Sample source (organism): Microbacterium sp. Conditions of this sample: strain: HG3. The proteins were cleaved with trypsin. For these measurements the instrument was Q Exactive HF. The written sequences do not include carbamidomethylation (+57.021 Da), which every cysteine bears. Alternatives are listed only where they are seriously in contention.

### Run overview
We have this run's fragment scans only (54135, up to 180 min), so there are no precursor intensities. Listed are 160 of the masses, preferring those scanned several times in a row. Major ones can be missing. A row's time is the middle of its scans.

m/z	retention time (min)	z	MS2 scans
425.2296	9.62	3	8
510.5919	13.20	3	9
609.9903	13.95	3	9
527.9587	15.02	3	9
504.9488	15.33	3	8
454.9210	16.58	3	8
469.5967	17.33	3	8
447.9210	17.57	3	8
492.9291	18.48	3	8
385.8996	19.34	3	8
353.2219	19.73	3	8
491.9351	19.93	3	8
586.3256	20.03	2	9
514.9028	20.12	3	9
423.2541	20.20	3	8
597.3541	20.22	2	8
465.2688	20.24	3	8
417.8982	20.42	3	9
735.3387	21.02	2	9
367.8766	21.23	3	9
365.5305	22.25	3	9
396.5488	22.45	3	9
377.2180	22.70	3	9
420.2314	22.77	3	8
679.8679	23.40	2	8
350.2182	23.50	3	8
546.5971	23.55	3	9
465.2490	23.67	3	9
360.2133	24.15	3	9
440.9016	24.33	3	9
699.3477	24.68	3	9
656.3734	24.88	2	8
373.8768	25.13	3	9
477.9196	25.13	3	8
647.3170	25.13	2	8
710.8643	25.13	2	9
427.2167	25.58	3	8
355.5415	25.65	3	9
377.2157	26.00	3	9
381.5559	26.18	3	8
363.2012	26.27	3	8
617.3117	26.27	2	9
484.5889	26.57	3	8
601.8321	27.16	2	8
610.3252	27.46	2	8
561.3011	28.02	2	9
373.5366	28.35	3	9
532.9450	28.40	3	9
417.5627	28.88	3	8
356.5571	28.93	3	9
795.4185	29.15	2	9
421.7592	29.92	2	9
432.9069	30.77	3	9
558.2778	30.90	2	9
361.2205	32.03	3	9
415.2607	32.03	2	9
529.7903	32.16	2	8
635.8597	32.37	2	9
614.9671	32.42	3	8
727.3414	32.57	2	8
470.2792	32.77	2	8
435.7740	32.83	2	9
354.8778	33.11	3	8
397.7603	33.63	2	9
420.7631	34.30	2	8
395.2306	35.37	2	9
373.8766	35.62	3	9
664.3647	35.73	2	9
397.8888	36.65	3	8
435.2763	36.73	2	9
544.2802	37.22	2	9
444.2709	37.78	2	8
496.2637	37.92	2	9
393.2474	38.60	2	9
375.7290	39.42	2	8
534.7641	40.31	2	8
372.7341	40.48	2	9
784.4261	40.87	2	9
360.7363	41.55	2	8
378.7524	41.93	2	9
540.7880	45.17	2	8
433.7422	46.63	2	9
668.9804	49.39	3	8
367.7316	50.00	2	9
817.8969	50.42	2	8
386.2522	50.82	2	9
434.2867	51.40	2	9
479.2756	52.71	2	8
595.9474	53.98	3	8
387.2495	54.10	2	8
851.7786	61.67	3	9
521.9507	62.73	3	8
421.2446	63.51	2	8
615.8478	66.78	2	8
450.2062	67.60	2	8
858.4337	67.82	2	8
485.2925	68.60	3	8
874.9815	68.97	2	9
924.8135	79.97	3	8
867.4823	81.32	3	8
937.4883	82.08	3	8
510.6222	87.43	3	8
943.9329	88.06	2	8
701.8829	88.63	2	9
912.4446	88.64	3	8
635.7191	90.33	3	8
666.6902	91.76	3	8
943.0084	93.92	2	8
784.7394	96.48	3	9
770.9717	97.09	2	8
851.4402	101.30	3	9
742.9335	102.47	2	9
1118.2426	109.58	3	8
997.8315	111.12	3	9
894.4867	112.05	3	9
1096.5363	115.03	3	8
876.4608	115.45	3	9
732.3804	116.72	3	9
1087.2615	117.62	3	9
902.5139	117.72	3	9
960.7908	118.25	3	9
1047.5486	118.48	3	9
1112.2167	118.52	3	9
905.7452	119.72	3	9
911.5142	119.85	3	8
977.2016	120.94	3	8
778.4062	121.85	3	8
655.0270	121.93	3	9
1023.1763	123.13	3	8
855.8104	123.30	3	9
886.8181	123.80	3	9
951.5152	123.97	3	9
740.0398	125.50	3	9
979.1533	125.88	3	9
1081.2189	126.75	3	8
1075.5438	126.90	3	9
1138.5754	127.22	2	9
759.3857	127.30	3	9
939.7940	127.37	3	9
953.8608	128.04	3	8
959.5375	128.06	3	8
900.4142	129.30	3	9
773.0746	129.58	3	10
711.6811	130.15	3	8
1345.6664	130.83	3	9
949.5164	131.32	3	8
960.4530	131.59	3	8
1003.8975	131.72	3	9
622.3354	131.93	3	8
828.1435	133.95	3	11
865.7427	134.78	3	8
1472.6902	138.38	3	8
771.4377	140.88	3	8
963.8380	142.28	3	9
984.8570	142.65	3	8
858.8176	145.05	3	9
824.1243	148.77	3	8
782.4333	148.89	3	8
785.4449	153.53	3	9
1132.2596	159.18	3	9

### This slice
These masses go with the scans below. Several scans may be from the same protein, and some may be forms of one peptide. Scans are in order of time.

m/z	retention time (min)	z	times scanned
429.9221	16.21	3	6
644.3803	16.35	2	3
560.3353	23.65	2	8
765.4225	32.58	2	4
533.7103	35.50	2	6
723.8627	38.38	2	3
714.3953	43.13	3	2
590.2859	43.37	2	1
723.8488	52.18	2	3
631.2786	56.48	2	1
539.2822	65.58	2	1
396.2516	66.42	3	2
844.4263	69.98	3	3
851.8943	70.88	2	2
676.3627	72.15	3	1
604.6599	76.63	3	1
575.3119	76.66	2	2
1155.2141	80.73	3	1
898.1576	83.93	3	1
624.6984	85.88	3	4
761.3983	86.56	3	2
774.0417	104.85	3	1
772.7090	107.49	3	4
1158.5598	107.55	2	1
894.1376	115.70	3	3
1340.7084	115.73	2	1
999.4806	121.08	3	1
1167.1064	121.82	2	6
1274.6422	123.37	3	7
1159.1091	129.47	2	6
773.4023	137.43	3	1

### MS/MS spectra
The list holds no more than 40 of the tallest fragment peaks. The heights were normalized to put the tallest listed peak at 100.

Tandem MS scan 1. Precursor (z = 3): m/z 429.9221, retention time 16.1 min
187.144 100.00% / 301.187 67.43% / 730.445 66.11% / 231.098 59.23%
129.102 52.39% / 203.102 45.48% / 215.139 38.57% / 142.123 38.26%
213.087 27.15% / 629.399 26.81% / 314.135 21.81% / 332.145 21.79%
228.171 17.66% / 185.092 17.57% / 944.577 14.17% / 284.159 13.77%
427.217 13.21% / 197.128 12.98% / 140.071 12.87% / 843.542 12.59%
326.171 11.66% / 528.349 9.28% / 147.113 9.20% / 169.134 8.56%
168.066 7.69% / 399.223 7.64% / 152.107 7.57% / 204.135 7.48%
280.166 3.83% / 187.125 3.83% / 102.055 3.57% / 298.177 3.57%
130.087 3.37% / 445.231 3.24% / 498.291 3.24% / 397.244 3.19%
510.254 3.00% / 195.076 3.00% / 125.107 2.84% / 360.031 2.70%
Annotated peaks:
* 147.113 = y1 +K
* 204.135 = y2 +G
* 301.187 = y3 +P
* 528.349 = y5 +VK
* 629.399 = y6 +T
* 730.445 = y7 +T
* 944.577 = y9 +TI
* 215.139 = b2 +IT
* 445.231 = b4 +ET
* 129.102 = y1-H2O
* 130.087 = y1-NH3
* 284.159 = y3-NH3
* 197.128 = b2-H2O
* 326.171 = b3-H2O
* 427.217 = b4-H2O
* 187.144 = a2
* 185.092 = int. TT-H2O
* 203.102 = int. TT
* 213.087 = int. TE-H2O
* 228.171 = int. VK
* 231.098 = int. TE
* 314.135 = int. TET-H2O
* 332.145 = int. TET
* 102.055 = imm E
Best hit: ITETITTVKPGK [0.99]

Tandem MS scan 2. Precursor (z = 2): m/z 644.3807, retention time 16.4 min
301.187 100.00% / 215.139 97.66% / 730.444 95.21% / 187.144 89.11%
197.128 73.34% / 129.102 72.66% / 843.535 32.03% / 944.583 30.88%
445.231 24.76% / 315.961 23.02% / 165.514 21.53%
Same neutral mass as scan 1, in a different charge state and at about the same time. Recurring here: scan 1's b2, b4, y3, y7 and y9.
Annotated peaks:
* 301.187 = y3 +PGK
* 730.444 = y7
* 843.535 = y8 +I
* 944.583 = y9 +T
* 215.139 = b2 +IT
* 445.231 = b4 +ET
* 129.102 = y1-H2O
* 197.128 = b2-H2O
* 187.144 = a2
Best hit: ITETITTVKPGK [0.90]

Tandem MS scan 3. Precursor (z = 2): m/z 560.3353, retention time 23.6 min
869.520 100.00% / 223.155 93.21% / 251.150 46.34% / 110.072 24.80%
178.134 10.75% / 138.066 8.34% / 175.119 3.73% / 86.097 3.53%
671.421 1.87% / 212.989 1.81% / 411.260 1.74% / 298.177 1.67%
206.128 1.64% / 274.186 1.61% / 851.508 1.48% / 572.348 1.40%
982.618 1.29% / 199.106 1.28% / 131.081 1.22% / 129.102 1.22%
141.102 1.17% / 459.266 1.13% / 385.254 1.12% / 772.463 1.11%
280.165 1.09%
Annotated peaks:
* 175.119 = y1 +R
* 459.266 = y4 +VQG
* 572.348 = y5 +I
* 671.421 = y6 +V
* 772.463 = y7 +T
* 869.520 = y8 +P
* 982.618 = y9 +I
* 251.150 = b2 +HI
* 851.508 = y8-H2O
* 223.155 = a2
* 199.106 = int. PT
* 280.165 = int. PTV-H2O
* 298.177 = int. PTV
* 411.260 = int. IPTV
* 86.097 = imm L/I
* 110.072 = imm H
Best hit: HIPTVIVQGR [0.99]
Source protein: Proline iminopeptidase (pip, A0A4Y4B7J4, Microbacterium maritypicum)

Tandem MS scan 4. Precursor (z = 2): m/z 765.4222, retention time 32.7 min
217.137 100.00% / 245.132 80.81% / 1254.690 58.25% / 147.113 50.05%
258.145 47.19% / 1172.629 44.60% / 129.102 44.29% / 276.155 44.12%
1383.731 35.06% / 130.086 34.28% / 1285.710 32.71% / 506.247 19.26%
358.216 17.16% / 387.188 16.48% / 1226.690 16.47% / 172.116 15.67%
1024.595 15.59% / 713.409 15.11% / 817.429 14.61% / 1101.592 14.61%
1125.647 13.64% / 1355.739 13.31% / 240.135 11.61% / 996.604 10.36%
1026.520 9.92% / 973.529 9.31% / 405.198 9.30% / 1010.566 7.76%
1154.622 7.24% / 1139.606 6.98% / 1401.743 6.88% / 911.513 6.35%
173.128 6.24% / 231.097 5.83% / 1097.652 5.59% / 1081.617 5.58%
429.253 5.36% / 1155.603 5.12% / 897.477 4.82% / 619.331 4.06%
Annotated peaks:
* 147.113 = y1 +K
* 276.155 = y2 +E
* 405.198 = y3 +E
* 506.247 = y4 +T
* 619.331 = y5 +L
* 817.429 = y7 +PT
* 973.529 = y8 +R
* 1101.592 = y9 +Q
* 1172.629 = y10 +A
* 1285.710 = y11 +I
* 245.132 = b2 +ML
* 358.216 = b3 +I
* 429.253 = b4 +A
* 713.409 = b6 +QR
* 911.513 = b8 +PT
* 1024.595 = b9 +L
* 1125.647 = b10 +T
* 1254.690 = b11 +E
* 1383.731 = b12 +E
* 129.102 = y1-H2O
* 130.086 = y1-NH3
* 258.145 = y2-H2O
* 387.188 = y3-H2O
* 1154.622 = y10-H2O
* 1155.603 = y10-NH3
* 217.137 = a2
* 996.604 = a9
* 1097.652 = a10
* 1226.690 = a11
* 1355.739 = a12
* 231.097 = int. TE
Best hit: MLIAQRPTLTEEK [0.99]
Source protein: DNA-directed RNA polymerase subunit alpha (NMQ05_14460, A0ACD4B485, Microbacterium maritypicum)

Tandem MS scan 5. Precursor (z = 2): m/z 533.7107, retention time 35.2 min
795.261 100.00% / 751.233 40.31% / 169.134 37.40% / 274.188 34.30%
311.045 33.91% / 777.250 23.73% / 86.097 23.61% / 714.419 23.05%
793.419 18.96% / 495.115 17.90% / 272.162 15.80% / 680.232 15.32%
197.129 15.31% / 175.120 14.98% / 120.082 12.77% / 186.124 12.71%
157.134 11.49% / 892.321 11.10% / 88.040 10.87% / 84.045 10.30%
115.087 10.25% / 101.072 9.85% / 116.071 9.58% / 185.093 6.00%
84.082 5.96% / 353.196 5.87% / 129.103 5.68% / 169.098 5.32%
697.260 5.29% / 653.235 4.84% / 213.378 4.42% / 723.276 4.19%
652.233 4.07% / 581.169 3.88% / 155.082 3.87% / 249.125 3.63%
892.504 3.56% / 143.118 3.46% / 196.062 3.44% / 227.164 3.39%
Annotated peaks: no ion series assigned
Best hit: unassigned

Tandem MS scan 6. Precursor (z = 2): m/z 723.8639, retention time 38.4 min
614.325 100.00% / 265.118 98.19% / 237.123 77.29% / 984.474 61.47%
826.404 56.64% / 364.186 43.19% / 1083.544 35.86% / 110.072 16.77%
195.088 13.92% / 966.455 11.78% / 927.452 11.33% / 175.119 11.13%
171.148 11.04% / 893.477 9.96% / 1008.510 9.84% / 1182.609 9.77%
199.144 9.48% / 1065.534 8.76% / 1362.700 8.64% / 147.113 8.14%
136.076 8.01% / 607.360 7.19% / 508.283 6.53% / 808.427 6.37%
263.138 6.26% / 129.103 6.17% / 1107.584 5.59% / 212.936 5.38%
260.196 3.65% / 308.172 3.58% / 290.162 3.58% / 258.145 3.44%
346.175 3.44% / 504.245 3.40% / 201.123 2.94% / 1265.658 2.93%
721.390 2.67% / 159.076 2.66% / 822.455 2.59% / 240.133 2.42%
Annotated peaks:
* 175.119 = y1 +R
* 614.325 = y6
* 826.404 = y8 +PD
* 927.452 = y9 +T
* 984.474 = y10 +G
* 1083.544 = y11 +V
* 1182.609 = y12 +V
* 265.118 = b2 +TY
* 364.186 = b3 +V
* 966.455 = y10-H2O
* 1065.534 = y11-H2O
* 346.175 = b3-H2O
* 237.123 = a2
* 159.076 = int. GT
* 171.148 = int. VV-CO
* 199.144 = int. VV
* 240.133 = int. PAA
* 258.145 = int. VGT
* 263.138 = int. YV
* 136.076 = imm Y
Best hit: TYVVGTPDPAAAER [0.99]

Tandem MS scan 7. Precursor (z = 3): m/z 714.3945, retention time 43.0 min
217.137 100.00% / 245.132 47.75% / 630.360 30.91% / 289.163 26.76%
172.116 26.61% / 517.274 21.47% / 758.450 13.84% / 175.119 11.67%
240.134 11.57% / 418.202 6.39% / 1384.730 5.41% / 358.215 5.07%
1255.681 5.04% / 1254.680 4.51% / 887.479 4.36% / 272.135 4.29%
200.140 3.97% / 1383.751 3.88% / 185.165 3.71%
Compared with scan 4, this peptide measures about 611.33 Da heavier. The peaks in common include scan 4's b2, b3, b11 and b12. Moved by the same mass: that scan's y1 to 758.450 (y6 here), y2 to 887.479 (y7 here).
Annotated peaks:
* 175.119 = y1 +R
* 289.163 = y2 +N
* 418.202 = y3 +E
* 517.274 = y4 +V
* 630.360 = y5 +I
* 758.450 = y6 +K
* 887.479 = y7 +E
* 245.132 = b2 +ML
* 358.215 = b3 +I
* 1254.680 = b11
* 1383.751 = b12 +E
* 272.135 = y2-NH3
* 217.137 = a2
* 1255.681 = b11 iso1
Best hit: MLIAQRPTLTEEKIVENR [0.99]
Source protein: DNA-directed RNA polymerase subunit alpha (NMQ05_14460, A0ACD4B485, Microbacterium maritypicum)

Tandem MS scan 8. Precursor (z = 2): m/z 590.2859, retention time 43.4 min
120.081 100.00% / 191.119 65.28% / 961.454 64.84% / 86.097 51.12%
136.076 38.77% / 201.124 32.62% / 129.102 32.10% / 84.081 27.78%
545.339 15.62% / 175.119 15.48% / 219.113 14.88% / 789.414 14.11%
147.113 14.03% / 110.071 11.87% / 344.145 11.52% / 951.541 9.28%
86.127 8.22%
Annotated peaks:
* 175.119 = y1 +R
* 545.339 = y5
* 789.414 = y7 +DE
* 961.454 = y9 +GD
* 219.113 = b2 +AF
* 191.119 = a2
* 86.097 = imm L/I
* 120.081 = imm F
Best hit: AFGDDEALVSR [0.90]
Source protein: Glycoside hydrolase family 3 N-terminal domain-containing protein (PWF71_04005, A0AAJ6AS33, Microbacterium maritypicum)

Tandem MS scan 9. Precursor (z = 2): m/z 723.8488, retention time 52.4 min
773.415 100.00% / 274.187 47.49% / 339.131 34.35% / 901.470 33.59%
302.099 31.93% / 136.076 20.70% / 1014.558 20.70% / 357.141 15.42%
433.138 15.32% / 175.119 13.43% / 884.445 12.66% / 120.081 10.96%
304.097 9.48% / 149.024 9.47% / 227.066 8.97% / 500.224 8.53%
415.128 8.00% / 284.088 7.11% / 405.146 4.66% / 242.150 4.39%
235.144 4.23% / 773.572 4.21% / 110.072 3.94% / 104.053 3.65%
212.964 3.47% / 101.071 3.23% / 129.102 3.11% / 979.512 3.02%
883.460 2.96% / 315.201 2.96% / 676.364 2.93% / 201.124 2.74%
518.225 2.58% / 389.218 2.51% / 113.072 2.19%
Annotated peaks:
* 175.119 = y1 +R
* 274.187 = y2 +V
* 389.218 = y3 +D
* 676.364 = y6 +SSI
* 773.415 = y7 +P
* 901.470 = y8 +Q
* 1014.558 = y9 +I
* 302.099 = b3 +EDG
* 433.138 = b4 +M
* 883.460 = y8-H2O
* 884.445 = y8-NH3
* 227.066 = b2-H2O
* 284.088 = b3-H2O
* 415.128 = b4-H2O
* 405.146 = a4
* 201.124 = int. SI
* 242.150 = int. IQ
* 304.097 = int. DGM
* 101.071 = imm Q
* 104.053 = imm M
Best hit: EDGMIQPSSIDVR [0.99]
Source protein: dCTP deaminase, dUMP-forming (dcd, A0A4Y4B928, Microbacterium maritypicum)

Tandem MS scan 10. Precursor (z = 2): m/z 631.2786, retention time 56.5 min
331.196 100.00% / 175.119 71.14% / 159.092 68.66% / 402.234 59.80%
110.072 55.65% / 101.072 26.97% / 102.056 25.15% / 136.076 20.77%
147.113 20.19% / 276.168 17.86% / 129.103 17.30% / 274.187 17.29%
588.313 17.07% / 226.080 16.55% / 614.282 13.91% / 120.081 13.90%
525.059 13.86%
Annotated peaks:
* 147.113 = y1 +K
* 331.196 = y3 +PS
* 402.234 = y4 +A
* 588.313 = y5 +W
* 129.103 = y1-H2O
* 226.080 = b2-H2O
* 102.056 = a1
* 159.092 = imm W
Best hit: ENEDWWAPSK [0.90]

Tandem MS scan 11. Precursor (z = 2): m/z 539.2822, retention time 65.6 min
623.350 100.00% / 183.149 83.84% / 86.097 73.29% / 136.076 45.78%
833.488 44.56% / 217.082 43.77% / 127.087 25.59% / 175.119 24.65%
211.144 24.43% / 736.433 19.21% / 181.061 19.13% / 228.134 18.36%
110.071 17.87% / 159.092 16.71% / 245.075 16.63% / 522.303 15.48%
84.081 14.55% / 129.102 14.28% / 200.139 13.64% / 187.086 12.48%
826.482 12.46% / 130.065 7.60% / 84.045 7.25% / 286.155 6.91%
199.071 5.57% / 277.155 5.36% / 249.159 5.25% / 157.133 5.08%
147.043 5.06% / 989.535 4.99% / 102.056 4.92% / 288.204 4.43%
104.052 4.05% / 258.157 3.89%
Annotated peaks:
* 175.119 = y1 +R
* 288.204 = y2 +L
* 522.303 = y4 +AY
* 623.350 = y5 +T
* 736.433 = y6 +I
* 833.488 = y7 +P
* 245.075 = b2 +DE
* 217.082 = a2
* 183.149 = int. PI-CO
* 211.144 = int. PI
* 249.159 = int. YL-CO
* 277.155 = int. YL
* 84.045 = imm E-H2O
* 86.097 = imm L/I
* 102.056 = imm E
* 136.076 = imm Y
Best hit: DEPITAYLR [0.99]
Source protein: DNA-directed RNA polymerase subunit alpha (NMQ05_14460, A0ACD4B485, Microbacterium maritypicum)

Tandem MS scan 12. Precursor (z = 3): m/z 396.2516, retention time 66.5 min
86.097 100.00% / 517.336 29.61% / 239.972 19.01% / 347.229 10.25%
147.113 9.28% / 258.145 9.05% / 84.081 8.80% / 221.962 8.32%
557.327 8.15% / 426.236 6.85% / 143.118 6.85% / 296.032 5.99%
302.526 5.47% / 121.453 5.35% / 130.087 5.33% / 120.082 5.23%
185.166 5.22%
Annotated peaks:
* 147.113 = y1 +K
* 347.229 = y3 +SL
* 517.336 = y5 +GL
* 557.327 = b5
* 130.087 = y1-NH3
* 258.145 = int. SLG
* 84.081 = imm K-NH3
* 86.097 = imm L/I
Best hit: DKLISLGLSLK [0.90]
Source protein: DNA-directed RNA polymerase subunit alpha (NMQ05_14460, A0ACD4B485, Microbacterium maritypicum)

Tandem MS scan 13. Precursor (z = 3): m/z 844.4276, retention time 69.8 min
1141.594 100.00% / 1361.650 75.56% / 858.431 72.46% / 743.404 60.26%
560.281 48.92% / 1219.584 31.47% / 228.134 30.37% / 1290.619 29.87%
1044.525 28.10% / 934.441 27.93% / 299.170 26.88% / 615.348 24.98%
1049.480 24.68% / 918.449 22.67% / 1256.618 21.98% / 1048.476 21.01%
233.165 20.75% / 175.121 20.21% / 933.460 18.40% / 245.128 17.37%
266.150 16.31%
Annotated peaks:
* 175.121 = y1 +R
* 615.348 = y5
* 743.404 = y6 +Q
* 858.431 = y7 +D
* 1044.525 = y9 +SV
* 1141.594 = y10 +P
* 1256.618 = y11 +D
* 918.449 = b7
* 299.170 = y5-H2O++
* 233.165 = a2
* 245.128 = int. PF
Best hit: LFDNHKYPFIDPSVDQPELTR [0.90]
Source protein: dCTP deaminase, dUMP-forming (dcd, A0A4Y4B928, Microbacterium maritypicum)

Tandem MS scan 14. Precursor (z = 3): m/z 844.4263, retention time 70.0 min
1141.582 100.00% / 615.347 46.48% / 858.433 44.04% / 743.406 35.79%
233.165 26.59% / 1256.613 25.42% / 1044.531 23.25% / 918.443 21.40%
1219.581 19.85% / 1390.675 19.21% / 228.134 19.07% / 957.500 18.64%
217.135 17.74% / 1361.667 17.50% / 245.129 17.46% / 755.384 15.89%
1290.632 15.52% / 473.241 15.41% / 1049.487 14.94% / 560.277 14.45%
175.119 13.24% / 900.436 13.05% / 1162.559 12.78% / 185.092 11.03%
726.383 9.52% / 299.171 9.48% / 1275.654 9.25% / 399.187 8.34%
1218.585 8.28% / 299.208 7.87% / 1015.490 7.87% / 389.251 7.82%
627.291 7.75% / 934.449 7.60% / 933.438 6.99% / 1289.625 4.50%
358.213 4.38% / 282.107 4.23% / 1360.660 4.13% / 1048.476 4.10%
The same precursor as scan 13 and at about the same time. The peaks in common include that scan's b7, y1, y5, y6, y7, y9, y10 and y11.
Annotated peaks:
* 175.119 = y1 +R
* 389.251 = y3 +LT
* 615.347 = y5 +PE
* 743.406 = y6 +Q
* 858.433 = y7 +D
* 957.500 = y8 +V
* 1044.531 = y9 +S
* 1141.582 = y10 +P
* 1256.613 = y11 +D
* 627.291 = b5
* 755.384 = b6 +K
* 918.443 = b7 +Y
* 1015.490 = b8 +P
* 1162.559 = b9 +F
* 1275.654 = b10 +I
* 1390.675 = b11 +D
* 299.171 = y5-H2O++
* 726.383 = y6-NH3
* 900.436 = b7-H2O
* 233.165 = a2
* 185.092 = int. PS
* 217.135 = int. PF-CO
* 245.129 = int. PF
* 358.213 = int. PFI
* 399.187 = int. DPSV
* 473.241 = int. PFID
Best hit: LFDNHKYPFIDPSVDQPELTR [0.99]
Source protein: dCTP deaminase, dUMP-forming (dcd, A0A4Y4B928, Microbacterium maritypicum)

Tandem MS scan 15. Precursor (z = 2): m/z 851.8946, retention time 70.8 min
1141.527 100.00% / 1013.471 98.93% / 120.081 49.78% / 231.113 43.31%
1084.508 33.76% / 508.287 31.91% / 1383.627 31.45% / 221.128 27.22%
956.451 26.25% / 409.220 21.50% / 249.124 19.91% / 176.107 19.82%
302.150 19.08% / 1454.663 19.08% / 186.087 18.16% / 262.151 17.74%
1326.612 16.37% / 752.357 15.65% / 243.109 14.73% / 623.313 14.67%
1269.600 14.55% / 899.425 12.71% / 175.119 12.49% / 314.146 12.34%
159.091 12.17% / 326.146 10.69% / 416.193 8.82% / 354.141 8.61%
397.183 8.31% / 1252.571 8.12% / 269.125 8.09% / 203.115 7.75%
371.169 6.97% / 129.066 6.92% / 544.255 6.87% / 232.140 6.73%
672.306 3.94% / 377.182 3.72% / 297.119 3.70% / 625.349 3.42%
Annotated peaks:
* 175.119 = y1 +R
* 262.151 = y2 +S
* 409.220 = y3 +F
* 508.287 = y4 +V
* 623.313 = y5 +D
* 752.357 = y6 +E
* 899.425 = y7 +F
* 956.451 = y8 +G
* 1013.471 = y9 +G
* 1084.508 = y10 +A
* 1141.527 = y11 +G
* 1269.600 = y12 +Q
* 1326.612 = y13 +G
* 1383.627 = y14 +G
* 1454.663 = y15 +A
* 249.124 = b2 +FT
* 377.182 = b4 +AG
* 1252.571 = y12-NH3
* 231.113 = b2-H2O
* 302.150 = b3-H2O
* 416.193 = b5-H2O
* 544.255 = b6-H2O
* 672.306 = b8-H2O
* 221.128 = a2
* 129.066 = int. AG
* 186.087 = int. GQ
* 243.109 = int. GGQ
* 314.146 = int. AGGQ
* 120.081 = imm F
Best hit: FTAGGQGAGGFEDVFSR [0.99]

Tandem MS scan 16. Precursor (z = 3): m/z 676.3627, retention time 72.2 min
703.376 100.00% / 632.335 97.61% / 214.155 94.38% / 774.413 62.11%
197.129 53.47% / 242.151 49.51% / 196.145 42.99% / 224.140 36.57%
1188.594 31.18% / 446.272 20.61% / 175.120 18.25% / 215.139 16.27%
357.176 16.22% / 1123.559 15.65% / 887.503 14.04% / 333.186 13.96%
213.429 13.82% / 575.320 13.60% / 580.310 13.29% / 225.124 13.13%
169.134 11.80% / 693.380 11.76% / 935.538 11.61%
Annotated peaks:
* 175.120 = y1 +R
* 333.186 = y3 +AS
* 446.272 = y4 +I
* 575.320 = y5 +E
* 632.335 = y6 +G
* 703.376 = y7 +A
* 774.413 = y8 +A
* 887.503 = y9 +L
* 1188.594 = y12 +DGE
* 242.151 = b2 +QI
* 224.140 = b2-H2O
* 225.124 = b2-NH3
* 580.310 = b5-H2O
* 693.380 = b6-H2O
* 1123.559 = b10-NH3
* 214.155 = a2
* 357.176 = int. LQD
Best hit: QILQDLKDGELAAGEIASR [0.99]
Source protein: Metalloregulator ArsR/SmtB family transcription factor (NMQ05_16330, A0ACD4B5D8, Microbacterium maritypicum)

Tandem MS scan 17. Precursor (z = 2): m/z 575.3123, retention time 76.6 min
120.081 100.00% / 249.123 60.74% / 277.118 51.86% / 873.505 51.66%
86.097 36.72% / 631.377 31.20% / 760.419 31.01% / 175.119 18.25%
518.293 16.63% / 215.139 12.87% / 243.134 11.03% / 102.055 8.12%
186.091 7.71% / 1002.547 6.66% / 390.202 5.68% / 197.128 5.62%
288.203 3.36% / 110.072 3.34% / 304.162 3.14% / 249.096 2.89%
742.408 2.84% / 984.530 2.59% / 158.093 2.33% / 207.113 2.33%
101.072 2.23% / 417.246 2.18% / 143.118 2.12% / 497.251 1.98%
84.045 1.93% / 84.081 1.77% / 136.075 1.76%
Annotated peaks:
* 175.119 = y1 +R
* 304.162 = y2 +E
* 417.246 = y3 +I
* 518.293 = y4 +T
* 631.377 = y5 +L
* 760.419 = y6 +E
* 873.505 = y7 +L
* 1002.547 = y8 +E
* 277.118 = b2 +FE
* 390.202 = b3 +L
* 158.093 = y1-NH3
* 742.408 = y6-H2O
* 984.530 = y8-H2O
* 249.123 = a2
* 197.128 = int. LT-H2O
* 215.139 = int. LT
* 243.134 = int. EL
* 84.045 = imm E-H2O
* 86.097 = imm L/I
* 102.055 = imm E
* 120.081 = imm F
Best hit: FELELTIER [0.99]
Source protein: DNA-directed RNA polymerase subunit alpha (NMQ05_14460, A0ACD4B485, Microbacterium maritypicum)

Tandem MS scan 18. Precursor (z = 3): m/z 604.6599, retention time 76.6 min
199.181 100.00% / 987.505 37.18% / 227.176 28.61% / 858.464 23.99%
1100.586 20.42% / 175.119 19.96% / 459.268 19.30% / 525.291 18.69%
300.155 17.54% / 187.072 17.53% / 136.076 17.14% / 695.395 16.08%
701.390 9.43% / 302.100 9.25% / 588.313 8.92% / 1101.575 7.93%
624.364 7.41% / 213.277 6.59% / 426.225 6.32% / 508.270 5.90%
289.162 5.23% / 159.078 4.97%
Annotated peaks:
* 175.119 = y1 +R
* 289.162 = y2 +N
* 426.225 = y3 +H
* 525.291 = y4 +V
* 624.364 = y5 +V
* 695.395 = y6 +A
* 858.464 = y7 +Y
* 987.505 = y8 +E
* 1100.586 = y9 +L
* 227.176 = b2 +LI
* 508.270 = y4-NH3
* 199.181 = a2
* 159.078 = int. AD-CO
* 187.072 = int. AD
* 300.155 = int. IAD
* 302.100 = int. DGE
* 136.076 = imm Y
Best hit: LIADGELLEYAVVHNR [0.99]

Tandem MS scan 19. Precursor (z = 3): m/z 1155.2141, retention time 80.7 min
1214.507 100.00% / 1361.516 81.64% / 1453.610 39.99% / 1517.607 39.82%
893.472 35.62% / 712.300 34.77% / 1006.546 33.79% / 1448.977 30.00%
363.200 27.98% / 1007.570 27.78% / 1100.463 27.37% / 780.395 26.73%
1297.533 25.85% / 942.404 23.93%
Annotated peaks:
* 363.200 = y3 +STR
* 712.300 = y6 +M[+15.9949]SD
* 1100.463 = y10
* 1214.507 = y12 +GG
* 1361.516 = y13 +M[+15.9949]
* 1517.607 = y15 +GV
* 780.395 = b7
* 893.472 = b8 +L
* 1006.546 = b9 +I
* 1297.533 = y13-CH4SO
Best hit: ALHTEDLLITDESGPIGLAGVM[+15.9949]GGGTTEM[+15.9949]SDSTR [0.90]

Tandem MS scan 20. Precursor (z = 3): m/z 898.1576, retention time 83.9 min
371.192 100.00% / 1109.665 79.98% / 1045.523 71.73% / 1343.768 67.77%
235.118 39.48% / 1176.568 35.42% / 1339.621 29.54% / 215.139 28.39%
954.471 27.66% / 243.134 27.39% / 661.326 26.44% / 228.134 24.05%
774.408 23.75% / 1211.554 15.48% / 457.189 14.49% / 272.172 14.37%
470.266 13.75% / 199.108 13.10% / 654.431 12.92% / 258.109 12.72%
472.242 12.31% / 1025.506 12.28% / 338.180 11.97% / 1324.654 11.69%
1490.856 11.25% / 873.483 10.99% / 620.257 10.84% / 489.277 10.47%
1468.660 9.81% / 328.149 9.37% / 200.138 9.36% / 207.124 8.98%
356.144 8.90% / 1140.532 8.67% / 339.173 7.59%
Annotated peaks:
* 654.431 = y6
* 1109.665 = y11
* 1343.768 = y13 +PH
* 1490.856 = y14 +F
* 243.134 = b2 +IE
* 371.192 = b3 +Q
* 470.266 = b4 +V
* 215.139 = a2
* 200.138 = int. QV-CO
* 207.124 = int. PH-CO
* 228.134 = int. QV
* 235.118 = int. PH
* 258.109 = int. EQ
Best hit: IEQVYGQAVDVFPHPTTGVPLVVAR [0.90]
Likely interfering peptide: TPEEYMGDVIGDLNSR (2+, m/z 898.41): b2 199.108, b3 328.149, y4 489.277, b5 620.257, y6 661.326, y7 774.408, y8 873.483, y10 1045.523, y11 1176.568

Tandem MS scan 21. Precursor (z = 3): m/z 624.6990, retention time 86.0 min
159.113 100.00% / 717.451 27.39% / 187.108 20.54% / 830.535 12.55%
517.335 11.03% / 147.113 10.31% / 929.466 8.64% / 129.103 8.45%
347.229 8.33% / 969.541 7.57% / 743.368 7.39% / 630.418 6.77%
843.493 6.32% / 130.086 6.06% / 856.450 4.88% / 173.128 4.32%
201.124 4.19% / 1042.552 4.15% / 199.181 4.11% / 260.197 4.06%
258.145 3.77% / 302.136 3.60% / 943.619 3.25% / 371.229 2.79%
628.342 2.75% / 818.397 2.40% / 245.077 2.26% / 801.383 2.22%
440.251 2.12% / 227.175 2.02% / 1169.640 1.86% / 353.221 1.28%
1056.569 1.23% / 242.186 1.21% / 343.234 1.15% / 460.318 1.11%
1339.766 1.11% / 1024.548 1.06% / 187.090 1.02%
Relative to scan 12, this peptide measures about 685.34 Da heavier. Recurring here: that scan's y1, y3 and y5.
Annotated peaks:
* 147.113 = y1 +K
* 260.197 = y2 +L
* 347.229 = y3 +S
* 460.318 = y4 +L
* 517.335 = y5 +G
* 630.418 = y6 +L
* 717.451 = y7 +S
* 830.535 = y8 +I
* 943.619 = y9 +L
* 843.493 = y15++
* 187.108 = b2 +SV
* 302.136 = b3 +D
* 929.466 = b8
* 1042.552 = b9 +L
* 129.103 = y1-H2O
* 130.086 = y1-NH3
* 242.186 = y2-H2O
* 1024.548 = b9-H2O
* 159.113 = a2
* 173.128 = int. IS-CO
* 199.181 = int. LI-CO
* 201.124 = int. IS
* 227.175 = int. LI
* 245.077 = int. DE
* 258.145 = int. SLG
* 371.229 = int. ISLG
Best hit: SVDEVRDKLISLGLSLK [0.99]
Source protein: DNA-directed RNA polymerase subunit alpha (NMQ05_14460, A0ACD4B485, Microbacterium maritypicum)

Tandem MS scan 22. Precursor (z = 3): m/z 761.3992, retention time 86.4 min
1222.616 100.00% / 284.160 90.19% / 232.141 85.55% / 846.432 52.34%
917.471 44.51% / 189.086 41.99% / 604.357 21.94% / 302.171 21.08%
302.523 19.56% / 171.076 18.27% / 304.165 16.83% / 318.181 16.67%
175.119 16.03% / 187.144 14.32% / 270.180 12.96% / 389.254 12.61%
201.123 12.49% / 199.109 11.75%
Annotated peaks:
* 175.119 = y1 +R
* 232.141 = y2 +G
* 846.432 = y8
* 917.471 = y9 +A
* 1222.616 = y12 +PAH
* 189.086 = b2 +ST
* 302.171 = b3 +L
* 171.076 = b2-H2O
* 284.160 = b3-H2O
* 201.123 = int. TV
* 270.180 = int. GVL
* 304.165 = int. FGV
* 318.181 = int. LFG
Best hit: STLFGVLAGDVPAHAGTVELDGR [0.90]

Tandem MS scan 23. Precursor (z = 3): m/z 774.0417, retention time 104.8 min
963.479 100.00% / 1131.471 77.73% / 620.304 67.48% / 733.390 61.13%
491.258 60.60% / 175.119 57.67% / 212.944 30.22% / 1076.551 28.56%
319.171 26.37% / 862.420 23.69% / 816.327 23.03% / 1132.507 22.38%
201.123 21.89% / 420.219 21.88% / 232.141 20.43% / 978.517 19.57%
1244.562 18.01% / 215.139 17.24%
Annotated peaks:
* 175.119 = y1 +R
* 232.141 = y2 +G
* 319.171 = y3 +S
* 420.219 = y4 +T
* 491.258 = y5 +A
* 620.304 = y6 +E
* 733.390 = y7 +L
* 862.420 = y8 +E
* 963.479 = y9 +T
* 1076.551 = y10 +L
* 816.327 = b7
* 1131.471 = b10 +LSD
* 1244.562 = b11 +L
* 201.123 = int. LS
* 215.139 = int. LT
Best hit: HSW[+3.9949]GNTELSDLLTELEATSGR [0.80]

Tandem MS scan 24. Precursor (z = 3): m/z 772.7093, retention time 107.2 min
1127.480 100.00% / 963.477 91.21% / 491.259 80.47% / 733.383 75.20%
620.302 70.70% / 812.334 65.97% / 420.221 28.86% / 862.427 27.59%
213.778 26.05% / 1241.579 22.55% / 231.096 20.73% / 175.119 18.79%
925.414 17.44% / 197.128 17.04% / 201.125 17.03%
Annotated peaks:
* 175.119 = y1 +R
* 420.221 = y4 +TSG
* 491.259 = y5 +A
* 620.302 = y6 +E
* 733.383 = y7 +L
* 862.427 = y8 +E
* 963.477 = y9 +T
* 812.334 = b7
* 925.414 = b8 +L
* 1127.480 = b10 +SD
* 201.125 = int. LS
* 231.096 = int. TE
Best hit: HSWGNTELSDLLTELEATSGR [0.99]

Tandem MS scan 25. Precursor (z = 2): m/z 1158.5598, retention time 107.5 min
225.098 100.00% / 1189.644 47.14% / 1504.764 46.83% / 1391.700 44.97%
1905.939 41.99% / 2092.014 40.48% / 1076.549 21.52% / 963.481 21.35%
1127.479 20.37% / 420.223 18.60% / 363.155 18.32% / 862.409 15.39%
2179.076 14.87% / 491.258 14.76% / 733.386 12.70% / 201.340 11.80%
The same neutral mass as scan 24, in a different charge state and at about the same time. The peaks in common include that scan's b10, y4, y5, y7 and y9.
Annotated peaks:
* 420.223 = y4
* 491.258 = y5 +A
* 733.386 = y7 +LE
* 963.481 = y9 +TE
* 1076.549 = y10 +L
* 1189.644 = y11 +L
* 1391.700 = y13 +SD
* 1905.939 = y18
* 2092.014 = y19 +W
* 2179.076 = y20 +S
* 225.098 = b2 +HS
* 1127.479 = b10
Best hit: HSWGNTELSDLLTELEATSGR [0.99]

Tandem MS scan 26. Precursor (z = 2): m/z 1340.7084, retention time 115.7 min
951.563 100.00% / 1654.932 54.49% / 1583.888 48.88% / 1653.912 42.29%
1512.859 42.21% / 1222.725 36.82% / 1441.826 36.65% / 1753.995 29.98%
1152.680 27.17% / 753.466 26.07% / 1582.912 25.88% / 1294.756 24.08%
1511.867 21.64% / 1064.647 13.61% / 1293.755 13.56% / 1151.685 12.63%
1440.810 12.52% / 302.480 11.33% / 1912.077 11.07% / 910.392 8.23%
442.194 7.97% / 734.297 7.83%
Annotated peaks:
* 753.466 = y7
* 951.563 = y9 +PT
* 1064.647 = y10 +L
* 1151.685 = y11 +S
* 1222.725 = y12 +A
* 1293.755 = y13 +A
* 1440.810 = y14 +F
* 1511.867 = y15 +A
* 1582.912 = y16 +A
* 1653.912 = y17 +A
* 910.392 = b9-H2O
Best hit: SSTTTYESAVAAAFAASLPTPSPLIAR [0.90]

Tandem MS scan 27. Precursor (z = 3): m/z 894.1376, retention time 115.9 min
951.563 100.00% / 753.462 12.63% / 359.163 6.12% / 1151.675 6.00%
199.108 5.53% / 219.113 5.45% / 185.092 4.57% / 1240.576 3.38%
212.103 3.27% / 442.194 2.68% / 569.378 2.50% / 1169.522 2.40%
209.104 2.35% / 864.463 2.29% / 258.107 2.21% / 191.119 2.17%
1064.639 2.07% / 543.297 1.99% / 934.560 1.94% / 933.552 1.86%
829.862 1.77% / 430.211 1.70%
Same neutral mass as scan 26, in a different charge state and at about the same time. Shared peaks include scan 26's y7, y9, y10 and y11.
Annotated peaks:
* 569.378 = y5
* 753.462 = y7 +PS
* 951.563 = y9 +PT
* 1064.639 = y10 +L
* 1151.675 = y11 +S
* 1169.522 = b12
* 1240.576 = b13 +A
* 933.552 = y9-H2O
* 258.107 = b3-H2O
* 359.163 = b4-H2O
* 185.092 = int. PS
* 191.119 = int. AF-CO
* 199.108 = int. PT
* 219.113 = int. AF
* 934.560 = y9-H2O iso1
Best hit: SSTTTYESAVAAAFAASLPTPSPLIAR [0.90]

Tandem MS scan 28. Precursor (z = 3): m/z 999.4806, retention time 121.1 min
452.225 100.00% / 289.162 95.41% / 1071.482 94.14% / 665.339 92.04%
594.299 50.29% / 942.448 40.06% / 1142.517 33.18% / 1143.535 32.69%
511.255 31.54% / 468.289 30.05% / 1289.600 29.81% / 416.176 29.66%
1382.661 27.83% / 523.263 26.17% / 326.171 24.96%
Annotated peaks:
* 289.162 = y3 +GGR
* 452.225 = y4 +Y
* 523.263 = y5 +A
* 594.299 = y6 +A
* 665.339 = y7 +A
* 942.448 = y9 +NY
* 1071.482 = y10 +E
* 1142.517 = y11 +A
* 1289.600 = y12 +F
* 1382.661 = b15
* 511.255 = b6-H2O
* 326.171 = int. PVE
Best hit: AALDGTPVSAIVGDDPVEFAENYAAAYGGR [0.60]; else AAIDGTPVSAIVGDDPVEFAENYAAAYGGR [0.25]
Source protein: DUF1048 domain-containing protein (NMQ05_00720, A0ACD4B5X4, Microbacterium maritypicum)

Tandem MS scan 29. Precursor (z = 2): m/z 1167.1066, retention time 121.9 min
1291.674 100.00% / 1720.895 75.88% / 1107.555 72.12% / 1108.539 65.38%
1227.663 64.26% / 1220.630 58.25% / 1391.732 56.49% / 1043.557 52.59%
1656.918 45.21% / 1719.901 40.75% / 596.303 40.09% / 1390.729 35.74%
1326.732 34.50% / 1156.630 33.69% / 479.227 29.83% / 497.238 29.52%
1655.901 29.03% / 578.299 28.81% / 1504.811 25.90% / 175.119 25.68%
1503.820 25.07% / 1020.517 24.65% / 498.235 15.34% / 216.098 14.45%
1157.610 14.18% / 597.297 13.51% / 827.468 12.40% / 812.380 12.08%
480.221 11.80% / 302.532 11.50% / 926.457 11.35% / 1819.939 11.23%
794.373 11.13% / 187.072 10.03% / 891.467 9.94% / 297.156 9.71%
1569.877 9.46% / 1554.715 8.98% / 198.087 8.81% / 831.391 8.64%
Annotated peaks:
* 175.119 = y1 +R
* 891.467 = y7
* 1020.517 = y8 +E
* 1107.555 = y9 +S
* 1220.630 = y10 +L
* 1291.674 = y11 +A
* 1390.729 = y12 +V
* 1503.820 = y13 +L
* 1719.901 = y15 +SE
* 187.072 = b2 +EG
* 1156.630 = y10-CH4SO
* 1227.663 = y11-CH4SO
* 1326.732 = y12-CH4SO
* 1655.901 = y15-CH4SO
* 497.238 = b5-H2O
* 596.303 = b6-H2O
* 597.297 = b6-NH3
* 812.380 = b8-H2O
* 926.457 = b9-NH3
* 198.087 = int. NT-H2O
* 216.098 = int. NT
* 1391.732 = y12 iso1
* 1504.811 = y13 iso1
* 1656.918 = y15-CH4SO iso1
* 1720.895 = y15 iso1
Best hit: EGINTVSELVALSETQLM[+15.9949]NIR [0.99]
Source protein: DNA-directed RNA polymerase subunit alpha (NMQ05_14460, A0ACD4B485, Microbacterium maritypicum)

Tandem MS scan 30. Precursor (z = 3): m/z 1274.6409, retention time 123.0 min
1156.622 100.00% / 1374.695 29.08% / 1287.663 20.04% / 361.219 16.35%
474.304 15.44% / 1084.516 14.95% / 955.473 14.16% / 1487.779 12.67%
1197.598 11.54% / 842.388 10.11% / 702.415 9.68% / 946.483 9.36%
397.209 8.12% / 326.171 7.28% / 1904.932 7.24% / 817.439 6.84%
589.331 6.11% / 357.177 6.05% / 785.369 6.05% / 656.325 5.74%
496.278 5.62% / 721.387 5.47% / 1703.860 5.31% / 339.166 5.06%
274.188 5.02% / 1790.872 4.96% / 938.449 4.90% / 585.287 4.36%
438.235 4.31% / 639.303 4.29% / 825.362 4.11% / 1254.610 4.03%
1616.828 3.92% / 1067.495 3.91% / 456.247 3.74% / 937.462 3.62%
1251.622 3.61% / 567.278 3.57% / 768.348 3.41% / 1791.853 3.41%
Annotated peaks:
* 274.188 = y2 +VR
* 361.219 = y3 +S
* 474.304 = y4 +L
* 589.331 = y5 +D
* 702.415 = y6 +L
* 817.439 = y7 +D
* 946.483 = y8 +E
* 1156.622 = y10 +PI
* 1287.663 = y11 +M
* 1374.695 = y12 +S
* 1487.779 = y13 +L
* 1616.828 = y14 +E
* 1703.860 = y15 +S
* 1790.872 = y16 +S
* 1904.932 = y17 +N
* 357.177 = b3 +ELN
* 456.247 = b4 +V
* 585.287 = b5 +E
* 656.325 = b6 +A
* 785.369 = b7 +E
* 842.388 = b8 +G
* 955.473 = b9 +I
* 1084.516 = b10 +E
* 1197.598 = b11 +I
* 339.166 = b3-H2O
* 438.235 = b4-H2O
* 567.278 = b5-H2O
* 639.303 = b6-NH3
* 768.348 = b7-NH3
* 825.362 = b8-NH3
* 937.462 = b9-H2O
* 938.449 = b9-NH3
* 1067.495 = b10-NH3
* 326.171 = int. PVE
* 397.209 = int. EIGP
* 496.278 = int. PVEAV
Best hit: ELNVEAEGIEIGPAPVEAVNSSELSMPIEDLDLSVR [0.99]
Source protein: DNA-directed RNA polymerase subunit alpha (NMQ05_14460, A0ACD4B485, Microbacterium maritypicum)

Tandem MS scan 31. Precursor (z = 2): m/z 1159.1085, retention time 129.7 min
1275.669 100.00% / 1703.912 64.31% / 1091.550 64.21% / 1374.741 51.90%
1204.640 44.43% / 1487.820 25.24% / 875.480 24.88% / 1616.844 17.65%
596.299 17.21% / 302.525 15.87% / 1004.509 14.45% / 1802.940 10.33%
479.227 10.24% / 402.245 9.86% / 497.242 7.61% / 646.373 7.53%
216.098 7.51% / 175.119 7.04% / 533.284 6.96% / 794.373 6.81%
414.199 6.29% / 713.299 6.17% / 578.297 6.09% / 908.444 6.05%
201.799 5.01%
Against scan 29, this peptide measures about 16.00 Da lighter. Recurring here: scan 29's y1. Moved by the same mass: that scan's y7 to 875.480, y8 to 1004.509, y9 to 1091.550, y10 to 1204.640, y11 to 1275.669.
Annotated peaks:
* 175.119 = y1 +R
* 402.245 = y3 +NI
* 533.284 = y4 +M
* 646.373 = y5 +L
* 875.480 = y7 +TQ
* 1004.509 = y8 +E
* 1091.550 = y9 +S
* 1204.640 = y10 +L
* 1275.669 = y11 +A
* 1374.741 = y12 +V
* 1487.820 = y13 +L
* 1616.844 = y14 +E
* 1703.912 = y15 +S
* 1802.940 = y16 +V
* 414.199 = b4
* 497.242 = b5-H2O
* 596.299 = b6-H2O
* 216.098 = int. NT
Best hit: EGINTVSELVALSETQLMNIR [0.99]
Source protein: DNA-directed RNA polymerase subunit alpha (NMQ05_14460, A0ACD4B485, Microbacterium maritypicum)

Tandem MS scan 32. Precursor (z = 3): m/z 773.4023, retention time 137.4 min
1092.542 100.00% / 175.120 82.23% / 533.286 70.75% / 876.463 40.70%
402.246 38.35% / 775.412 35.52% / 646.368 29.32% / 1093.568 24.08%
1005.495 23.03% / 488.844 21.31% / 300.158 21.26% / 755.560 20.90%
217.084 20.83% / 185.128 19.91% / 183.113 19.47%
Compared with scan 31, the neutral mass is about 0.98 Da heavier. Shared peaks include that scan's y1, y3, y4 and y5. Shifted by that mass: that scan's y7 to 876.463, y8 to 1005.495, y9 to 1092.542.
Annotated peaks:
* 175.120 = y1 +R
* 402.246 = y3 +NI
* 533.286 = y4 +M
* 646.368 = y5 +L
* 775.412 = y6 +Q[+0.9840]
* 876.463 = y7 +T
* 1005.495 = y8 +E
* 1092.542 = y9 +S
* 300.158 = b3 +EGI
* 185.128 = int. AL
* 217.084 = int. SE
Best hit: EGINTVSELVALSETQ[+0.9840]LMNIR [0.90]
Source protein: DNA-directed RNA polymerase subunit alpha (NMQ05_14460, A0ACD4B485, Microbacterium maritypicum)

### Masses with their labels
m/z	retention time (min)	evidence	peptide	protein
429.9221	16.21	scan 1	ITETITTVKPGK	-
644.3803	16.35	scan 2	ITETITTVKPGK	-
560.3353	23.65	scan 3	HIPTVIVQGR	pip
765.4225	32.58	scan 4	MLIAQRPTLTEEK	DNA-directed RNA polymerase subunit alpha (A0ACD4B485)
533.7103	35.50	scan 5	unassigned	-
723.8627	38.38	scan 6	TYVVGTPDPAAAER	-
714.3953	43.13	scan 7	MLIAQRPTLTEEKIVENR	DNA-directed RNA polymerase subunit alpha (A0ACD4B485)
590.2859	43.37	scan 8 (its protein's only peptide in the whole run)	AFGDDEALVSR	Glycoside hydrolase family 3 N-terminal domain-containing protein (A0AAJ6AS33) (rests on one peptide)
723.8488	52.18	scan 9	EDGMIQPSSIDVR	dcd
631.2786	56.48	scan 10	ENEDWWAPSK	-
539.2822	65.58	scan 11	DEPITAYLR	DNA-directed RNA polymerase subunit alpha (A0ACD4B485)
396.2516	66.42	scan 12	DKLISLGLSLK	DNA-directed RNA polymerase subunit alpha (A0ACD4B485)
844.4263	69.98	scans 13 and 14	LFDNHKYPFIDPSVDQPELTR	dcd
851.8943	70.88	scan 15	FTAGGQGAGGFEDVFSR	-
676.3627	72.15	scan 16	QILQDLKDGELAAGEIASR	Metalloregulator ArsR/SmtB family transcription factor (A0ACD4B5D8)
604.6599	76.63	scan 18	LIADGELLEYAVVHNR	-
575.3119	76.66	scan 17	FELELTIER	DNA-directed RNA polymerase subunit alpha (A0ACD4B485)
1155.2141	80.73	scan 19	ALHTEDLLITDESGPIGLAGVM[+15.9949]GGGTTEM[+15.9949]SDSTR	-
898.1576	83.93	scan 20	IEQVYGQAVDVFPHPTTGVPLVVAR	-
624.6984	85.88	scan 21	SVDEVRDKLISLGLSLK	DNA-directed RNA polymerase subunit alpha (A0ACD4B485)
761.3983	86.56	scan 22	STLFGVLAGDVPAHAGTVELDGR	-
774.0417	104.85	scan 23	HSW[+3.9949]GNTELSDLLTELEATSGR (uncertain)	-
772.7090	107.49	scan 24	HSWGNTELSDLLTELEATSGR	-
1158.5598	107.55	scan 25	HSWGNTELSDLLTELEATSGR	-
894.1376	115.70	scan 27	SSTTTYESAVAAAFAASLPTPSPLIAR	-
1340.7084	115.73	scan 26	SSTTTYESAVAAAFAASLPTPSPLIAR	-
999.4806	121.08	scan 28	AALDGTPVSAIVGDDPVEFAENYAAAYGGR (I or L uncertain)	DUF1048 domain-containing protein (A0ACD4B5X4)
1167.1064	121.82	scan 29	EGINTVSELVALSETQLM[+15.9949]NIR	DNA-directed RNA polymerase subunit alpha (A0ACD4B485)
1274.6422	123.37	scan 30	ELNVEAEGIEIGPAPVEAVNSSELSMPIEDLDLSVR	DNA-directed RNA polymerase subunit alpha (A0ACD4B485)
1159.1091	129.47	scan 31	EGINTVSELVALSETQLMNIR	DNA-directed RNA polymerase subunit alpha (A0ACD4B485)
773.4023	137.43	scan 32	EGINTVSELVALSETQ[+0.9840]LMNIR	DNA-directed RNA polymerase subunit alpha (A0ACD4B485)

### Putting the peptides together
- Scans 4, 7, 11, 12, 17, 21, 29, 30, 31 and 32: 8 peptides of DNA-directed RNA polymerase subunit alpha (NMQ05_14460, A0ACD4B485, Microbacterium maritypicum). These scans cover residues 1-18, 90-98, 134-142, 224-259, 267-287 and 293-309 of its 329 residues.
- Scans 9, 13 and 14: 2 peptides of dCTP deaminase, dUMP-forming (dcd, A0A4Y4B928, Microbacterium maritypicum). These scans cover residues 23-35 and 42-62 of its 201 residues.